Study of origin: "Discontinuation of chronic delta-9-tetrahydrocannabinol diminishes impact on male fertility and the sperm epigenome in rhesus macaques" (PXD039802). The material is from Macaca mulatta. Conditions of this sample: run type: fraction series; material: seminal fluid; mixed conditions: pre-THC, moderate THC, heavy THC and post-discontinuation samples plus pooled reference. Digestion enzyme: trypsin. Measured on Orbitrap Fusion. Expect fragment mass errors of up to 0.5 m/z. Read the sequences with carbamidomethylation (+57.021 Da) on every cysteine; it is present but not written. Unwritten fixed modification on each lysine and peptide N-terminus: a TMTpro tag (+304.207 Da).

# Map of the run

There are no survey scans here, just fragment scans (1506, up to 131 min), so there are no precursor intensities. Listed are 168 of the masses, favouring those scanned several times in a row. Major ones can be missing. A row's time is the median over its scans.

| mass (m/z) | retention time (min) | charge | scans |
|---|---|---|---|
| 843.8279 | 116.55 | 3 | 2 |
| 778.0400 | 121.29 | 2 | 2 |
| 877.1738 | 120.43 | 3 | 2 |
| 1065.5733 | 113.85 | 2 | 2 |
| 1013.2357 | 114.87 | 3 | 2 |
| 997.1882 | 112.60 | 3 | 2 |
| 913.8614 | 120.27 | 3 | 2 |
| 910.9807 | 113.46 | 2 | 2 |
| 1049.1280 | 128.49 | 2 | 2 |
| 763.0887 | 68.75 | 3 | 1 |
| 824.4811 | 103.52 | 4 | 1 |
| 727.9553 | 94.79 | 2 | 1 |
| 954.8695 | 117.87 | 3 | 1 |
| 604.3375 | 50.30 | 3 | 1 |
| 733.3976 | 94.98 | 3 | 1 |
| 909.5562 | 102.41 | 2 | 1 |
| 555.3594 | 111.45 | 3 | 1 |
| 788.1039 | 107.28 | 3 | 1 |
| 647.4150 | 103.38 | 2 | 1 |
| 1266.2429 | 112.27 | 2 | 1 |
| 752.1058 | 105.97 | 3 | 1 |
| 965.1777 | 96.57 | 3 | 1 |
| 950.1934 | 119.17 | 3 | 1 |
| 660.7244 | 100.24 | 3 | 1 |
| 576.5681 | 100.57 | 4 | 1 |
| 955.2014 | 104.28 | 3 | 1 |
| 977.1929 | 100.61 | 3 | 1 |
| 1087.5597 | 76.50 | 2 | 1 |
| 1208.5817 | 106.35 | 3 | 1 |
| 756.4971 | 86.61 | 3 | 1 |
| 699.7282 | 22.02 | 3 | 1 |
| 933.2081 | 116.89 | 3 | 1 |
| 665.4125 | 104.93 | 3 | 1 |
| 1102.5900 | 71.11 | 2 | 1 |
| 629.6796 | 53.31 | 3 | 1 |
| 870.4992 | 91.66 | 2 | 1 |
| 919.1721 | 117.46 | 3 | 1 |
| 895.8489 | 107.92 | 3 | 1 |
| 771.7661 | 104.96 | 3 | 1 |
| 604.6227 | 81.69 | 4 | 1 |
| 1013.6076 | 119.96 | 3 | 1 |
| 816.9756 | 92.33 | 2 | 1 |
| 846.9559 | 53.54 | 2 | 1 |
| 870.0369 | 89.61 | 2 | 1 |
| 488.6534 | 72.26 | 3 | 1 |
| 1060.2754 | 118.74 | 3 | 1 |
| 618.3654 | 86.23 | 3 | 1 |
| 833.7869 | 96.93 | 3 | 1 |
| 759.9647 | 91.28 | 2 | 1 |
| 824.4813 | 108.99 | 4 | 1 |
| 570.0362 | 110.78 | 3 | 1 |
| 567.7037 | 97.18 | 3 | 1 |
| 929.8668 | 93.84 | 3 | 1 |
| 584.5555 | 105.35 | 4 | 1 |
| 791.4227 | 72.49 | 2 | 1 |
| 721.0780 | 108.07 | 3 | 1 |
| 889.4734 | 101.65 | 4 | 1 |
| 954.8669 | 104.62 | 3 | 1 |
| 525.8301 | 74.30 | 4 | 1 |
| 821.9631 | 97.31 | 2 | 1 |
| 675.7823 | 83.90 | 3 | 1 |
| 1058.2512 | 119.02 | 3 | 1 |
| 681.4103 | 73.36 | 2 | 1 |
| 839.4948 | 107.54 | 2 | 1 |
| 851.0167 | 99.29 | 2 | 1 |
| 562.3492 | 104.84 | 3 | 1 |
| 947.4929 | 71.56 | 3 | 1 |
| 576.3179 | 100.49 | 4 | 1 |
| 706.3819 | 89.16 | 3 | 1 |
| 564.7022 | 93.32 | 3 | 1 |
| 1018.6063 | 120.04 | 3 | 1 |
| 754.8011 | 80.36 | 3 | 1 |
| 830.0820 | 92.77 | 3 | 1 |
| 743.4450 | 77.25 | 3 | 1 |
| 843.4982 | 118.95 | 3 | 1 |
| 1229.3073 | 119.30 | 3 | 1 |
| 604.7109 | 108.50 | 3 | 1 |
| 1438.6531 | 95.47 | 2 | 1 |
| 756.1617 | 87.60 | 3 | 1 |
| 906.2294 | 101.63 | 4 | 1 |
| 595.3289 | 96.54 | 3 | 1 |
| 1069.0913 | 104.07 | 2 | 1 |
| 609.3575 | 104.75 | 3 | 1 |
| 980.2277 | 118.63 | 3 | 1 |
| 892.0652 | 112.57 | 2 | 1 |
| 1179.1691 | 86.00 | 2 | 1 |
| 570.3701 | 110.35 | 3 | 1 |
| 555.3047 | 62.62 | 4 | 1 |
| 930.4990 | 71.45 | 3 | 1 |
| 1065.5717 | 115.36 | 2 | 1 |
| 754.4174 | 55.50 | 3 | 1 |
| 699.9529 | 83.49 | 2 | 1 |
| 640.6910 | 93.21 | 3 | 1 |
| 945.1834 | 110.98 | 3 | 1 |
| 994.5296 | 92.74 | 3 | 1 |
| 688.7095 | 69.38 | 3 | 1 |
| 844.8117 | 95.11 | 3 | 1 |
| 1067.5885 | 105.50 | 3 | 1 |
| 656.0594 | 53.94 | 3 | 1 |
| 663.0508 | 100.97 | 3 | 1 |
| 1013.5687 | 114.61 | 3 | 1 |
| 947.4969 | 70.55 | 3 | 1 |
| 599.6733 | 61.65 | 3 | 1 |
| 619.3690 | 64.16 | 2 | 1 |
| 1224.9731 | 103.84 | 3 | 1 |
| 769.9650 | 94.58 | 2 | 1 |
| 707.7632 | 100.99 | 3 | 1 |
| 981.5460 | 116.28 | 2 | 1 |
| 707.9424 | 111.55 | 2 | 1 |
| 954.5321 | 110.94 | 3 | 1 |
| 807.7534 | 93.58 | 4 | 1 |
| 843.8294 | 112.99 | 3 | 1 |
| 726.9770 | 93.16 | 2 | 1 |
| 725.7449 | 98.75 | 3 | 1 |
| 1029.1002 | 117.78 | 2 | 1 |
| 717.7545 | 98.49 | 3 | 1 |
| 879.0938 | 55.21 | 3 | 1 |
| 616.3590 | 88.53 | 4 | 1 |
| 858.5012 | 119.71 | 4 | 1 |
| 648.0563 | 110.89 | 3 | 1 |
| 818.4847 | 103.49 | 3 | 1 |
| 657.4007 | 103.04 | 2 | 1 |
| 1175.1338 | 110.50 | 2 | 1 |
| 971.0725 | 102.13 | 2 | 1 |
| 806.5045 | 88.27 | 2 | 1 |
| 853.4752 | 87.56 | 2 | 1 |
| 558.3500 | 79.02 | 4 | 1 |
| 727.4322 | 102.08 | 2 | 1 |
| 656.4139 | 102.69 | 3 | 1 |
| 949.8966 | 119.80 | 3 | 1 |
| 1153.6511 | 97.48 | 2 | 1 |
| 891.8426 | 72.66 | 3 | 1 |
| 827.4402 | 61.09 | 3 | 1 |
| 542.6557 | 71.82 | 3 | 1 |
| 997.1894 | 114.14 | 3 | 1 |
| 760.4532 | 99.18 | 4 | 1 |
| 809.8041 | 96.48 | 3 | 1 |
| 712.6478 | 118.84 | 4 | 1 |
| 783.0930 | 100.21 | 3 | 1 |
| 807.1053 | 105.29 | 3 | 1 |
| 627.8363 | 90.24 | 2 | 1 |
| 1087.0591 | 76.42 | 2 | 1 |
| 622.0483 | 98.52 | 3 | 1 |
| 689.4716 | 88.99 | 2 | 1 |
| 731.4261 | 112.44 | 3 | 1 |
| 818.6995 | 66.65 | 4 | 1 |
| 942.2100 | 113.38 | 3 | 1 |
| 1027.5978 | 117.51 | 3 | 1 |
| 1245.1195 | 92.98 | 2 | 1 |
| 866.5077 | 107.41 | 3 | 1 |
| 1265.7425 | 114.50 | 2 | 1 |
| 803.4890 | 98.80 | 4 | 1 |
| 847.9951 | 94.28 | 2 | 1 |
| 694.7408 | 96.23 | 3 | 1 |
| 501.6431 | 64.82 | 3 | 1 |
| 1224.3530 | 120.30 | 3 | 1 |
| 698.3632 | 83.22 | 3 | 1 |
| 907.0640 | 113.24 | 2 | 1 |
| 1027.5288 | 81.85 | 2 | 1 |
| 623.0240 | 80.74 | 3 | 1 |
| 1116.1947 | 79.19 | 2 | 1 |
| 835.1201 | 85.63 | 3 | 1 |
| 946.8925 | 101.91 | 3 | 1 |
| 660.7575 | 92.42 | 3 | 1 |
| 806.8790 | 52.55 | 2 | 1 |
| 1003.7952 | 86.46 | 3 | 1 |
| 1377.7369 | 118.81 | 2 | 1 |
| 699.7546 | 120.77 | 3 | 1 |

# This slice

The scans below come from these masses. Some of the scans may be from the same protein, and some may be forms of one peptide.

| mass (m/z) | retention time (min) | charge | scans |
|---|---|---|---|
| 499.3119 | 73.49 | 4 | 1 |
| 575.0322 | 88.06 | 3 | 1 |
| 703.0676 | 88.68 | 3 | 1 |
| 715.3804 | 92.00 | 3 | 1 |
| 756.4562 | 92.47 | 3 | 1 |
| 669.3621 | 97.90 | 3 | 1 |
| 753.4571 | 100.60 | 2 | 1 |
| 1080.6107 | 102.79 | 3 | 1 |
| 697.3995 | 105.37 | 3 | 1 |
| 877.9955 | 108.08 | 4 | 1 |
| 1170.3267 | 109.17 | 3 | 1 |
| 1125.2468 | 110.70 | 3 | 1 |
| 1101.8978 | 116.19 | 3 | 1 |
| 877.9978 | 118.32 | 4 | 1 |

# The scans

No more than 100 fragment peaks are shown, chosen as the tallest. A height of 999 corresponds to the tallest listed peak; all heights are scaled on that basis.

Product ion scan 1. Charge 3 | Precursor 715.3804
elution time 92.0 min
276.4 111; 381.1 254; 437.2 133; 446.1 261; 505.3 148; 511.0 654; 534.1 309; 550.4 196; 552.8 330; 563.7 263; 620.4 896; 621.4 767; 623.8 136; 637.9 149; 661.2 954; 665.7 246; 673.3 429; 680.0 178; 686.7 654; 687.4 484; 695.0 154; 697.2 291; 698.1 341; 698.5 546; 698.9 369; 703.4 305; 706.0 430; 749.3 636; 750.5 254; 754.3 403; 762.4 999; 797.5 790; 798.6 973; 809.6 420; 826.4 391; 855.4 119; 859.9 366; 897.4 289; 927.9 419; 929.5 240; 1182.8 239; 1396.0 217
Ranked matches: unassigned

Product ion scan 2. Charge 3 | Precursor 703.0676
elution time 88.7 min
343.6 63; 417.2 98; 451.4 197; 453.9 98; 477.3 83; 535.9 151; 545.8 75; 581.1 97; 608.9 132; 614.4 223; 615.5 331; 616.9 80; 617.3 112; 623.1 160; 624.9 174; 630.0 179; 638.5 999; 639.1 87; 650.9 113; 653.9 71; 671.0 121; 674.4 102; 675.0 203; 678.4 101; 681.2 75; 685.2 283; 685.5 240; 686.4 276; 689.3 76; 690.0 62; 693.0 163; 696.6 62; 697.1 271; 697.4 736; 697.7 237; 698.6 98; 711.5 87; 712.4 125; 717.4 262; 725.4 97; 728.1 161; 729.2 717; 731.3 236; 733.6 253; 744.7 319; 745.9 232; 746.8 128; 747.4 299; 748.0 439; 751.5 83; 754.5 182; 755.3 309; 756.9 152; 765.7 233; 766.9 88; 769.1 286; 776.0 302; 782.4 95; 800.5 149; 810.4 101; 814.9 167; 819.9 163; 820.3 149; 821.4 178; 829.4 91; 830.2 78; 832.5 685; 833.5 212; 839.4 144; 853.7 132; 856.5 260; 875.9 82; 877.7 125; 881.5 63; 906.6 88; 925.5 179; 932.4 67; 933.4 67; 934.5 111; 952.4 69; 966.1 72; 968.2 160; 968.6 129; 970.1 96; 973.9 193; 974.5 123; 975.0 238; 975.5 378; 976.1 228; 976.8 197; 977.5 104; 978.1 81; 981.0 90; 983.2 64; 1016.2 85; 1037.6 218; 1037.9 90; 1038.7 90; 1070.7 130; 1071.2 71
Ranked matches:
* QGLASYLHTFAYK [leaning]
From: Aminopeptidase (ANPEP, F6VKN1), if the peptide is right
Labelled peaks: y1 451.4, y6++ 535.9, y2 614.4, b9++ 638.5, y3 685.5, precursor-H2O+++ 697.4, y4 832.5, y4 M+1 833.5, y5 933.4, b7 1037.6, y6 1070.7

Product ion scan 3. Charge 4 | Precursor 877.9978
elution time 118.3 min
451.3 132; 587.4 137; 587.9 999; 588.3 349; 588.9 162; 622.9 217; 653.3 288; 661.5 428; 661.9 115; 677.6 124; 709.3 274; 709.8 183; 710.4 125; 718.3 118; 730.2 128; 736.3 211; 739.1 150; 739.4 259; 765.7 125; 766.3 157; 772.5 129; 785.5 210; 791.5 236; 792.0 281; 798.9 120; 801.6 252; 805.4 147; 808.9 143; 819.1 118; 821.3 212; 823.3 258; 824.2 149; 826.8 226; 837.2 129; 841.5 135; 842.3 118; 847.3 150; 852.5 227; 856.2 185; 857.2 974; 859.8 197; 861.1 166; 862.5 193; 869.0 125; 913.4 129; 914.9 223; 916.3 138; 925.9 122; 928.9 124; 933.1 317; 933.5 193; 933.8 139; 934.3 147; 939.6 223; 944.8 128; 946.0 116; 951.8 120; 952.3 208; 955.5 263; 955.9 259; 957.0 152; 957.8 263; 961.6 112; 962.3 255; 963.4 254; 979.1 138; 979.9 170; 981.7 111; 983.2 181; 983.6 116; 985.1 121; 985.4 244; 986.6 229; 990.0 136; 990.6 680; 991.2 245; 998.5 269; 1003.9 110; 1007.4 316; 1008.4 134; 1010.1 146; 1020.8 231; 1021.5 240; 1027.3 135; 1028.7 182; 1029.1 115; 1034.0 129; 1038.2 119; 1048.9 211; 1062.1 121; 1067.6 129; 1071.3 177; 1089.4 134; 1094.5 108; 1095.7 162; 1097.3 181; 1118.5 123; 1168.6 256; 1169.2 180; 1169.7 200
Ranked matches:
* STCPPCPAELLGGPSVFLFPPKPK [fairly confident]
From: Ig-like domain-containing protein (F7HL06)
Labelled peaks: y1 451.3, y5++ 587.9, b3 653.3, y6++ 661.5, b5 847.3, y11++ 933.1, y12++ 961.6, b6 1007.4, b6 M+1 1008.4

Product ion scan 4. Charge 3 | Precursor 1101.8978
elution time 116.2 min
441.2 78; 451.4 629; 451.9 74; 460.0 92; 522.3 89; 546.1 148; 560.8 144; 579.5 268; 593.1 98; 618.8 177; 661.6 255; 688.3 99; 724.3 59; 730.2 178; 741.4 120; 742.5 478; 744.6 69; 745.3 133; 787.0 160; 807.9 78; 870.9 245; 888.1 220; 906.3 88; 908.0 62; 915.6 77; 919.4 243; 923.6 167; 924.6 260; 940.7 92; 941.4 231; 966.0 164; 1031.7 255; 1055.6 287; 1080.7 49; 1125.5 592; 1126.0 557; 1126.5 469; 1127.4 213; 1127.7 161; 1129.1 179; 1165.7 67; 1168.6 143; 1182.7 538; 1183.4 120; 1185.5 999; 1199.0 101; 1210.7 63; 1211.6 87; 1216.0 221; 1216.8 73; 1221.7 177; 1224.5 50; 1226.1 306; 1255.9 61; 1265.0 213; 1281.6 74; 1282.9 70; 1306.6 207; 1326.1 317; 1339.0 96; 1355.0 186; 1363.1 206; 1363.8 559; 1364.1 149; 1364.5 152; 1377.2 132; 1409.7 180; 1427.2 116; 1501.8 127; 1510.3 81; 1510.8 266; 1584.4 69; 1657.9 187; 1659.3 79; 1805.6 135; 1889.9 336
Ranked matches:
* YYGGGYGSTQATFM[+15.9949]VFQALAQYQK [confident]
From: Complement C3 (C3, H9EXI6)
Labelled peaks: y1 451.4, y2 579.5, b3 688.3, y3 742.5, b4 745.3, y5-H2O 923.6, y5-NH3 924.6, y5 941.4, b18++ 1126.0, b9 1210.7, b21++ 1281.6, b22++ 1363.1, b11 1409.7, b23++ 1427.2, b12 1510.8, b13 1657.9

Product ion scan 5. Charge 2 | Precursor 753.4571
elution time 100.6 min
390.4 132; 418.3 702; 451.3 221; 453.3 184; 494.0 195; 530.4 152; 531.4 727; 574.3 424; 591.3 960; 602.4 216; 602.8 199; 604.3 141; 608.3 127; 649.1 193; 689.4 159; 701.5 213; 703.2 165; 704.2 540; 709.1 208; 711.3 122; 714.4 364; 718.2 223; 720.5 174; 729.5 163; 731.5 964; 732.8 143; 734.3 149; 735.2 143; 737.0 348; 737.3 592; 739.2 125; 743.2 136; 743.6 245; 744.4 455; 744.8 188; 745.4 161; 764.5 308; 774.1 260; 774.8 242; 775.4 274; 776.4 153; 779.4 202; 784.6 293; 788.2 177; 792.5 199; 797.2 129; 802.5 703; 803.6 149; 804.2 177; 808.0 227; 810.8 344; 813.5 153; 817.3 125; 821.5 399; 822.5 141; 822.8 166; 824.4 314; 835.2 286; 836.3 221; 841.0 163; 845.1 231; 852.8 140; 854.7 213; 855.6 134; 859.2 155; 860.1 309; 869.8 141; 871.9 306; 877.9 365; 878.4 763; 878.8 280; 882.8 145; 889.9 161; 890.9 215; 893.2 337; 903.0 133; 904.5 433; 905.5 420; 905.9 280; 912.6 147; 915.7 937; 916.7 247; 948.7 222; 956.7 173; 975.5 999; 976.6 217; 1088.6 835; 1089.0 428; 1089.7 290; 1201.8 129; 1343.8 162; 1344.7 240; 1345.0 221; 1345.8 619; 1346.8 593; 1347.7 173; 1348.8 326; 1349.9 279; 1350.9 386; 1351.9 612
Ranked matches:
* LIASLIPMTSR [confident]
From: Transmembrane channel-like protein (EGK_12555, G7NPS3)
Labelled peaks: a1 390.4, b1 418.3, b2 531.4, a3 574.3, y5 591.3, b3 602.4, b4 689.4, y6 704.2, precursor-H2O++ 744.4, b5-H2O 784.6, b5 802.5, b5 M+1 803.6, y7 817.3, y8 904.5, b6 915.7, b6 M+1 916.7, y9 975.5, y9 M+1 976.6, y10 1088.6

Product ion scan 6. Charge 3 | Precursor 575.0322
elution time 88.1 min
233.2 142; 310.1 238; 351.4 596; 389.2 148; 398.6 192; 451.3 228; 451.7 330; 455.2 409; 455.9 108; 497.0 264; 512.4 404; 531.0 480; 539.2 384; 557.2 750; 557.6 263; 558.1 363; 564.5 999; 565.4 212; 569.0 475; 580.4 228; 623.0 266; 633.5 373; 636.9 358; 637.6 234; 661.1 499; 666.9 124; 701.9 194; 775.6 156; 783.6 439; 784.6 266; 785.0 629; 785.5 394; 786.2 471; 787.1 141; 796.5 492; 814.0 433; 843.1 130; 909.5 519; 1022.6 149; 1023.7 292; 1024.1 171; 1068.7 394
Ranked matches:
* SGIAYILHLK [confident]
From: Low-density lipoprotein receptor-related protein 2 (LRP2, A0A5F8ALS4)
Labelled peaks: y5+++ 310.1, y3++ 351.4, b5++ 398.6, y1 451.3, b6++ 455.2, y2 564.5, y2 M+1 565.4, precursor-H2O+++ 569.0, b8++ 580.4, b4 633.5, b9++ 636.9, y9++ 666.9, b5 796.5, b6 909.5, b7 1022.6

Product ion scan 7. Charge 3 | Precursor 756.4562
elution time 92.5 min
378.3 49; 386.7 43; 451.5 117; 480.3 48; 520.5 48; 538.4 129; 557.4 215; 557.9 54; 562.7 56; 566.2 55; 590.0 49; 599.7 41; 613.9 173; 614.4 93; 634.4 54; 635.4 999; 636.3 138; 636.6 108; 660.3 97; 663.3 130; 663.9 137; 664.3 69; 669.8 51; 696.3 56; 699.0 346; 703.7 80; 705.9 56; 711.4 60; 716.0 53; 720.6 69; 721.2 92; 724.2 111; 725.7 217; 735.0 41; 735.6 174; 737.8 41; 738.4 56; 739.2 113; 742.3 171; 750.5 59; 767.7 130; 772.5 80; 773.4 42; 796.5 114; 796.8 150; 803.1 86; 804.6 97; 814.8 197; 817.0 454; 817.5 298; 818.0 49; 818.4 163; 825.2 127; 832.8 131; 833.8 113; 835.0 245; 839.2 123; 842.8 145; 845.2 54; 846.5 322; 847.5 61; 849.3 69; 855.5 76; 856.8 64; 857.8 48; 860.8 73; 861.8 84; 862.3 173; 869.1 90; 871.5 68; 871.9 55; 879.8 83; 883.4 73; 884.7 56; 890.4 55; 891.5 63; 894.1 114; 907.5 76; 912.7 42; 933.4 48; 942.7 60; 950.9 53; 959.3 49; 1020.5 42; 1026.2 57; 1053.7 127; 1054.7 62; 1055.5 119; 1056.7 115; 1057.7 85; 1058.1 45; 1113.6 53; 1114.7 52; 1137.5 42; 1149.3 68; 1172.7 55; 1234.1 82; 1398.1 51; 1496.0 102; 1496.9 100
Ranked matches:
* NIQWPLGIVAVHPSK [confident]
From: Low-density lipoprotein receptor-related protein 2 (LRP2, A0A5F8ALS4)
Labelled peaks: y1 451.5, y2 538.4, b7++ 557.4, b8++ 613.9, y3 635.4, y3 M+1 636.3, b3 660.3, b9++ or y10++ 663.3, b10++ 699.0, y11++ 711.4, y4 772.5, y4 M+1 773.4, y12++ 804.6, b12++ 817.0, b4 846.5, b4 M+1 847.5, y5 871.5, y6 942.7, b6 1056.7, b6 M+1 1057.7, b7 1113.6, b11 1496.0, b11 M+1 1496.9

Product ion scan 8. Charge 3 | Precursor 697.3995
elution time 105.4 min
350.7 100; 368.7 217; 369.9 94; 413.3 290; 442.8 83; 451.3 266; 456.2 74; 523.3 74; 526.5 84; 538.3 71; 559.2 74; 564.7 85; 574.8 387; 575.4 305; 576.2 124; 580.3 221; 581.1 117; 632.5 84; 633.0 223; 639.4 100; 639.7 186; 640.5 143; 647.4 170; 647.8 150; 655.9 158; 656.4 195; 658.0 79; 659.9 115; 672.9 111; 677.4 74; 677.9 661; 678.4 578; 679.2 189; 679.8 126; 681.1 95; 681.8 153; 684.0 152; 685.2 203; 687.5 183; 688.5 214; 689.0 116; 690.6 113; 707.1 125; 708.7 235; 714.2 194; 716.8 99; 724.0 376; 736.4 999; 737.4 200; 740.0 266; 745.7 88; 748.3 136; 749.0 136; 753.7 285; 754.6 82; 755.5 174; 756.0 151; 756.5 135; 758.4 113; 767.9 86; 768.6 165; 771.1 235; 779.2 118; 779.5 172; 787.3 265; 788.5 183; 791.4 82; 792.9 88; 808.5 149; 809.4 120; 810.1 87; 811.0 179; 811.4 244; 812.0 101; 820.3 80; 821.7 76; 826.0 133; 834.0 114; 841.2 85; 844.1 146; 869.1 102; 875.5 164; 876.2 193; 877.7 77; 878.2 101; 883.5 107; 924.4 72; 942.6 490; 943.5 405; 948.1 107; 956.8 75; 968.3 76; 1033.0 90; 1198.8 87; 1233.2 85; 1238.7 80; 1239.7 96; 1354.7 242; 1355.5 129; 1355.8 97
Ranked matches:
* TILFYPWEPTSK [confident]
From: Beta-mannosidase (MANBA, A0A1D5QDB9)
Labelled peaks: y1 451.3, y6++ 526.5, y2 538.3, y7++ 574.8, b3 632.5, y3 639.4, y8++ 656.4, b8++ 677.9, y4 736.4, y4 M+1 737.4, b4 779.5, b11++ 820.3, b5-H2O 924.4, b5 942.6, b8 1354.7

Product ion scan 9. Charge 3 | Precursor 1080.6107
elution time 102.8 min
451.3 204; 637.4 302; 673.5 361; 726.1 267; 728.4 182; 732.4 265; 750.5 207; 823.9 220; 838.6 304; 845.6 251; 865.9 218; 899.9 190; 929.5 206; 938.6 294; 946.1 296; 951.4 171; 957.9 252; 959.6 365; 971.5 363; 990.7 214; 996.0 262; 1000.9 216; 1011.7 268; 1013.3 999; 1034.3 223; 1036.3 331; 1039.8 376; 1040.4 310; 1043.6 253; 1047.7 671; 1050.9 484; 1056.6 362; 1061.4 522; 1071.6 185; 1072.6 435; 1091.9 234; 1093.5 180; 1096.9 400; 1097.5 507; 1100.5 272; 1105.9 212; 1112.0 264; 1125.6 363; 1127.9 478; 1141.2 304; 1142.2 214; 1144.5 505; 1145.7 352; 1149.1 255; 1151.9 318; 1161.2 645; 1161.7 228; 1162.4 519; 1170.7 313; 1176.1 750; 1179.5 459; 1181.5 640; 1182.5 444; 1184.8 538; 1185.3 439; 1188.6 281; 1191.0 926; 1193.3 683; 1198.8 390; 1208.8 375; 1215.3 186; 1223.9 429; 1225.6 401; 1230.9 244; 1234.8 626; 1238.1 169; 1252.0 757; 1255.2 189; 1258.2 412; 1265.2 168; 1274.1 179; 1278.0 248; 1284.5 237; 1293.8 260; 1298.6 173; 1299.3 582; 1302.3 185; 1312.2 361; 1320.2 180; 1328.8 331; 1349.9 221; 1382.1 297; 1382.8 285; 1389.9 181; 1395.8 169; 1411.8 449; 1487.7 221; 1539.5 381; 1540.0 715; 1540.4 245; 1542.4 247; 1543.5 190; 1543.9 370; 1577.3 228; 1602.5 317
Ranked matches:
* LNSLLNIPEKCPEQGGMIWK [confident]
From: C1GALT1-specific chaperone 1 (C1GALT1C1, F6TJI6)
Labelled peaks: y1 451.3, y2 637.4, b4 732.4, y3 750.5, b5 845.6, b10++ 865.9, y5 938.6, b11++ 946.1, b6 959.6, y11++ 971.5, y12++ 1036.3, b7 1072.6, y14++ 1141.2, b15++ 1151.9, b9 1298.6, b18++ or y17-H2O++ 1302.3, y9 1349.9, y19++ 1411.8

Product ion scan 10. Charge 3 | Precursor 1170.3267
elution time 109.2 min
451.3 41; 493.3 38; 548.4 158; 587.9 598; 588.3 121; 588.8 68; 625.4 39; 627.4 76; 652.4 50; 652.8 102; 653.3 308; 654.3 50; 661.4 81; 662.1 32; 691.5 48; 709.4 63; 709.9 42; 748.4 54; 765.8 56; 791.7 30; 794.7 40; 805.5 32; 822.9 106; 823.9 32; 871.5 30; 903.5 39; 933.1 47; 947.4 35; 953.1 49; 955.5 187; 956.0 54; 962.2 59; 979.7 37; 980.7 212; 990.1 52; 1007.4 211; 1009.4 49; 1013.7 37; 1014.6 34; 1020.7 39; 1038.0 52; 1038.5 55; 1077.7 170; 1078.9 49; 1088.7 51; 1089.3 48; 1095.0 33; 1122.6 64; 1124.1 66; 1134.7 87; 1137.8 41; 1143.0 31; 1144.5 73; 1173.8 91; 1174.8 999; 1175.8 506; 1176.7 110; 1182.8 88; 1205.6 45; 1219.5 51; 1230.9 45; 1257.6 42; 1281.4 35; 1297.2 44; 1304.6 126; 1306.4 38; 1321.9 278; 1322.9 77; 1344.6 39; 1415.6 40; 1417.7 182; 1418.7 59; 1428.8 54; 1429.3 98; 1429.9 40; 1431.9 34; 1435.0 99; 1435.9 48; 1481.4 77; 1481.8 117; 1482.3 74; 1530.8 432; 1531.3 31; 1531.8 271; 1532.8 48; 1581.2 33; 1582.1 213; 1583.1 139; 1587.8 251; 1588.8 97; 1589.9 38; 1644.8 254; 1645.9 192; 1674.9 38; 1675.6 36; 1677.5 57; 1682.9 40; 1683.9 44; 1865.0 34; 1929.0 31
The same neutral mass as scan 3, at another charge, but 9 min earlier. Recurring here: scan 3's b3, b6, y1, y5++, y6++ and y11++.
Ranked matches:
* STCPPCPAELLGGPSVFLFPPKPK [confident]
From: Ig-like domain-containing protein (F7HL06)
Labelled peaks: y1 451.3, b2 493.3, y2 548.4, y5++ 587.9, a3 625.4, b9++ 652.8, b3 653.3, b3 M+1 654.3, y6++ 661.4, b13++ 822.9, b14++ 871.5, y11++ 933.1, b16-H2O++ 955.5, y3 980.7, y13++ 990.1, b6 1007.4, y4 1077.7, y4 M+1 1078.9, y5 1174.8, y5 M+1 1175.8, b9 1304.6, y6 1321.9, y6 M+1 1322.9, b10 1417.7, b10 M+1 1418.7, y21++ 1429.3, y7 1435.0, y7 M+1 1435.9, b22++ 1481.4, b11 1530.8, y8 1582.1, y8 M+1 1583.1, b12 1587.8, b12 M+1 1588.8, b13 1644.8, b13 M+1 1645.9

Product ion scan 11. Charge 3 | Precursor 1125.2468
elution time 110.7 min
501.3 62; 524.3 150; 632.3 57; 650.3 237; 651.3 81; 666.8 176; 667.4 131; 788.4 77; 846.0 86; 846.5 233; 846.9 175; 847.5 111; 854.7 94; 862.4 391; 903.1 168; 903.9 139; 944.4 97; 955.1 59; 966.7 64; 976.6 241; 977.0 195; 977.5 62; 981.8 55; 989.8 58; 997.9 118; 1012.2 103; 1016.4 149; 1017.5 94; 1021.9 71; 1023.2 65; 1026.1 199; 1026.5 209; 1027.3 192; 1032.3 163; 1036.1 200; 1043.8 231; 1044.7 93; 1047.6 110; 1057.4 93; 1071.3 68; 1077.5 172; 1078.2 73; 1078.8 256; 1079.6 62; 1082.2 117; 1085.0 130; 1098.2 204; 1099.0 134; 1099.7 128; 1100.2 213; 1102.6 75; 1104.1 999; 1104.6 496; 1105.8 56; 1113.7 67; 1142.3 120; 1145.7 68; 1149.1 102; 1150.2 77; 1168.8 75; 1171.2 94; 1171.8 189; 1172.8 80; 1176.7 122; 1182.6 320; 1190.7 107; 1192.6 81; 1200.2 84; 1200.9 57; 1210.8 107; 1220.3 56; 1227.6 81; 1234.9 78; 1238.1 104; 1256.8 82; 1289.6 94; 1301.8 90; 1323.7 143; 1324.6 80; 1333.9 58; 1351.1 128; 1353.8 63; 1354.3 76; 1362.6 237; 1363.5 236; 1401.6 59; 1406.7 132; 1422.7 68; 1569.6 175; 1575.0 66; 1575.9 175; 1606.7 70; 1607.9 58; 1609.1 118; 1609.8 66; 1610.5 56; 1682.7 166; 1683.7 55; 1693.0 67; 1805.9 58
Ranked matches:
* YFKPGMPFDLM[+15.9949]VFVTNPDGSPAYR [fairly confident]
From: Complement C3 (C3, H9EXI6)
Labelled peaks: b3++ 524.3, y6-H2O 632.3, y6 650.3, y6 M+1 651.3, b6++ 666.8, b9++ 846.5, y8 862.4, b10++ 903.1, b11++ or y9 976.6, y18++ 1021.9, b12++ 1026.5, b3 1047.6, y10 1077.5, b13++ 1099.7, b14++ 1149.1, y11 1176.7, b15-H2O++ 1190.7, b16++ 1256.8, y12 1323.7, y12 M+1 1324.6, b18-H2O++ 1353.8, b18++ 1362.6, y13 1422.7, y14 1569.6, y15 1682.7, y15 M+1 1683.7

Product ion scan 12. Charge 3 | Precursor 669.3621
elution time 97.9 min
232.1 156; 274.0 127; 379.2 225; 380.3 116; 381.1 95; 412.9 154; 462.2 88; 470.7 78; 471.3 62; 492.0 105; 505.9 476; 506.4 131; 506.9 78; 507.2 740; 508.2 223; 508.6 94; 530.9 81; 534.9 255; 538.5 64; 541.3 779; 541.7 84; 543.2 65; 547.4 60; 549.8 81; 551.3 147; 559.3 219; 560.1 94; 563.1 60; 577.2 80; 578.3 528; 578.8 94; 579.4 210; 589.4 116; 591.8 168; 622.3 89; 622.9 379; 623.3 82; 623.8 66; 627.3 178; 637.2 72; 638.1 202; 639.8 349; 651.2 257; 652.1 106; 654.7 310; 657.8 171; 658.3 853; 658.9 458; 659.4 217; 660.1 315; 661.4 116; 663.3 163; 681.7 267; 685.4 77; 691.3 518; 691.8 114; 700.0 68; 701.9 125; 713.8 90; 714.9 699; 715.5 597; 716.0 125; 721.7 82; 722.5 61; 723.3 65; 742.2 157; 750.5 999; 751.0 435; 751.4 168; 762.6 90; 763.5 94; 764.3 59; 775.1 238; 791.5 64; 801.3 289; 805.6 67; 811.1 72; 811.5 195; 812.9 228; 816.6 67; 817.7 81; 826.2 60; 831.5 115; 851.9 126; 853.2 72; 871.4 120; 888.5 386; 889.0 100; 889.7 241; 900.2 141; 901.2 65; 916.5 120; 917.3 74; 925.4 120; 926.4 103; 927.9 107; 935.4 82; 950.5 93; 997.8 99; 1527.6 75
Ranked matches:
* SYTVAIAAYALAQM[+15.9949]GR [fairly confident]
From: Complement C3 (C3, H9EXI6)
Labelled peaks: y2 232.1, y3 379.2, b7++ 505.9, y4 507.2, y4 M+1 508.2, b8++ 541.3, y5 578.3, b9++ 622.9, b10++ 658.3, y6 691.3, b11++ 714.9, b12++ 750.5, y7 762.6, b13-H2O++ 805.6, b15++ 916.5, y8 925.4

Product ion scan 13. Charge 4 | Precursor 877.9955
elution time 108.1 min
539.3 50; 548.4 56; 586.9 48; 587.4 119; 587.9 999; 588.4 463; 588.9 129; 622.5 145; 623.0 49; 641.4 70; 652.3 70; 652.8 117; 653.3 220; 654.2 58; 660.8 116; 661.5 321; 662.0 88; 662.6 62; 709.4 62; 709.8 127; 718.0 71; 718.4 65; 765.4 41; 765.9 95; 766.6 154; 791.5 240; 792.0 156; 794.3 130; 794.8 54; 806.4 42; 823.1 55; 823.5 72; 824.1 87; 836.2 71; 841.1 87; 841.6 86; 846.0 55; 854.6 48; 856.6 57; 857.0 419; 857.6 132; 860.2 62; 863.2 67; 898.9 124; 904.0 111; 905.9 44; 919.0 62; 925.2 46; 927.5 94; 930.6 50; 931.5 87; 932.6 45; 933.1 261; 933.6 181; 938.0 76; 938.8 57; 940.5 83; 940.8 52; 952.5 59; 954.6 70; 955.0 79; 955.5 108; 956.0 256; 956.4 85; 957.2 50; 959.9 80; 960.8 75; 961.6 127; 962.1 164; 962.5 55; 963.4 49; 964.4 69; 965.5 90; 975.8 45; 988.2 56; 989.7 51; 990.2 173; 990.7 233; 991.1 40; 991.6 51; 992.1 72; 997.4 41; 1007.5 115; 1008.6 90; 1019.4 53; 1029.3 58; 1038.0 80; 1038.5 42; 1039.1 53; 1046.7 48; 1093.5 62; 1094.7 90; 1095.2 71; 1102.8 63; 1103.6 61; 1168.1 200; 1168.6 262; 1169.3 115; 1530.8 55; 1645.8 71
The same neutral mass as scan 10, at another charge. The peaks in common include that scan's b3, b6, b11, y2, y5++, y6++, y11++ and y13++.
Ranked matches:
* STCPPCPAELLGGPSVFLFPPKPK [confident]
From: Ig-like domain-containing protein (F7HL06)
Labelled peaks: y2 548.4, y5++ 587.9, b3 653.3, b3 M+1 654.2, y6++ 661.5, y8++ 791.5, b12++ 794.3, y9++ 841.1, y11++ 933.1, b16-H2O++ 955.5, y12++ 962.1, y13++ 990.2, b6 1007.5, b6 M+1 1008.6, y14++ 1046.7, b19++ or y16++ 1168.1, b11 1530.8

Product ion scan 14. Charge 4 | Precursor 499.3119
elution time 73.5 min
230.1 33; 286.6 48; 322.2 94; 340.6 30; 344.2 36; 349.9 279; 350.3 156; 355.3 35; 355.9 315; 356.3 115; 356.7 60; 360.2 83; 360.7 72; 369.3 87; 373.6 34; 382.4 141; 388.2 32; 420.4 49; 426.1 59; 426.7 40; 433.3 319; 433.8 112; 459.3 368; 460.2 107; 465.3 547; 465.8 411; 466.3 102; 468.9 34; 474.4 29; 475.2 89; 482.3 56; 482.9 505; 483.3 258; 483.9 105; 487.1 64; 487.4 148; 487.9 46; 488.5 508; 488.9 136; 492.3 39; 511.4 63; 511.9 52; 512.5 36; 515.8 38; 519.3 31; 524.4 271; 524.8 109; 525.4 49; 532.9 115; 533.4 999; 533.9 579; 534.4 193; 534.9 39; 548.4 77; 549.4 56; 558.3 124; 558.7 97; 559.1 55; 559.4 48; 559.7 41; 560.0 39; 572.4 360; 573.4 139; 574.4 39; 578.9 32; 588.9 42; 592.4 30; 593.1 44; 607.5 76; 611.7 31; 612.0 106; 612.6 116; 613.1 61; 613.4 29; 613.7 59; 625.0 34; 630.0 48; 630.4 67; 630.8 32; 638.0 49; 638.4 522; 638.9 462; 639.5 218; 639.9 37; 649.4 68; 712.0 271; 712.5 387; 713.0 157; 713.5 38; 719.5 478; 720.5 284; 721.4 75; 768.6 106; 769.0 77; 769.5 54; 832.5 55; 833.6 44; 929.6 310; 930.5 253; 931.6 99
Ranked matches:
* KQVTPLFIHFR [confident]
From: Aminopeptidase (ANPEP, F6VKN1)
Labelled peaks: y2 322.2, y5++ 360.2, b1++ 369.3, b2++ 433.3, y3 459.3, y3 M+1 460.2, y7++ 465.3, b3++ 482.9, b4++ 533.4, b9+++ 558.7, y4 572.4, y4 M+1 573.4, b6++ 638.4, b7++ 712.0, y5 719.5, y5 M+1 720.5, b8++ 768.6, y6 832.5, y7 929.6

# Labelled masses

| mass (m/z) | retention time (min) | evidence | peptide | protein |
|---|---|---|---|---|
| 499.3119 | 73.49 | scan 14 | KQVTPLFIHFR | ANPEP |
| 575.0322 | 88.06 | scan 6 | SGIAYILHLK | LRP2 |
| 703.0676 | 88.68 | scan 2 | QGLASYLHTFAYK (uncertain) | ANPEP, if the peptide is right |
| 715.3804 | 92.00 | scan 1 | unlabelled | - |
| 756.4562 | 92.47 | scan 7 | NIQWPLGIVAVHPSK | LRP2 |
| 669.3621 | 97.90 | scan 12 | SYTVAIAAYALAQM[+15.9949]GR | Complement C3 (H9EXI6) |
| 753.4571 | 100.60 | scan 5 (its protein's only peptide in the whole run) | LIASLIPMTSR | Transmembrane channel-like protein (G7NPS3) (rests on one peptide) |
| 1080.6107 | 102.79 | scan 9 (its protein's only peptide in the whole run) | LNSLLNIPEKCPEQGGMIWK | C1GALT1C1 (rests on one peptide) |
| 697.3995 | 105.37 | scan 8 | TILFYPWEPTSK | MANBA |
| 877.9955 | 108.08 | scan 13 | STCPPCPAELLGGPSVFLFPPKPK | Ig-like domain-containing protein (F7HL06) |
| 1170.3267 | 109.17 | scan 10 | STCPPCPAELLGGPSVFLFPPKPK | Ig-like domain-containing protein (F7HL06) |
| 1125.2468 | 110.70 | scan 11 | YFKPGMPFDLM[+15.9949]VFVTNPDGSPAYR | Complement C3 (H9EXI6) |
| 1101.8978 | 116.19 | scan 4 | YYGGGYGSTQATFM[+15.9949]VFQALAQYQK | Complement C3 (H9EXI6) |
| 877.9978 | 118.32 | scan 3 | STCPPCPAELLGGPSVFLFPPKPK | Ig-like domain-containing protein (F7HL06) |

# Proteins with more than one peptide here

- Scans 4, 11 and 12: 3 peptides of Complement C3 (C3, H9EXI6). These scans cover residues 363-386, 1186-1201 and 1261-1284 of its 1663 residues.
- Scans 6 and 7: 2 peptides of Low-density lipoprotein receptor-related protein 2 (LRP2, A0A5F8ALS4). These scans cover residues 952-961 and 1687-1701 of its 4660 residues.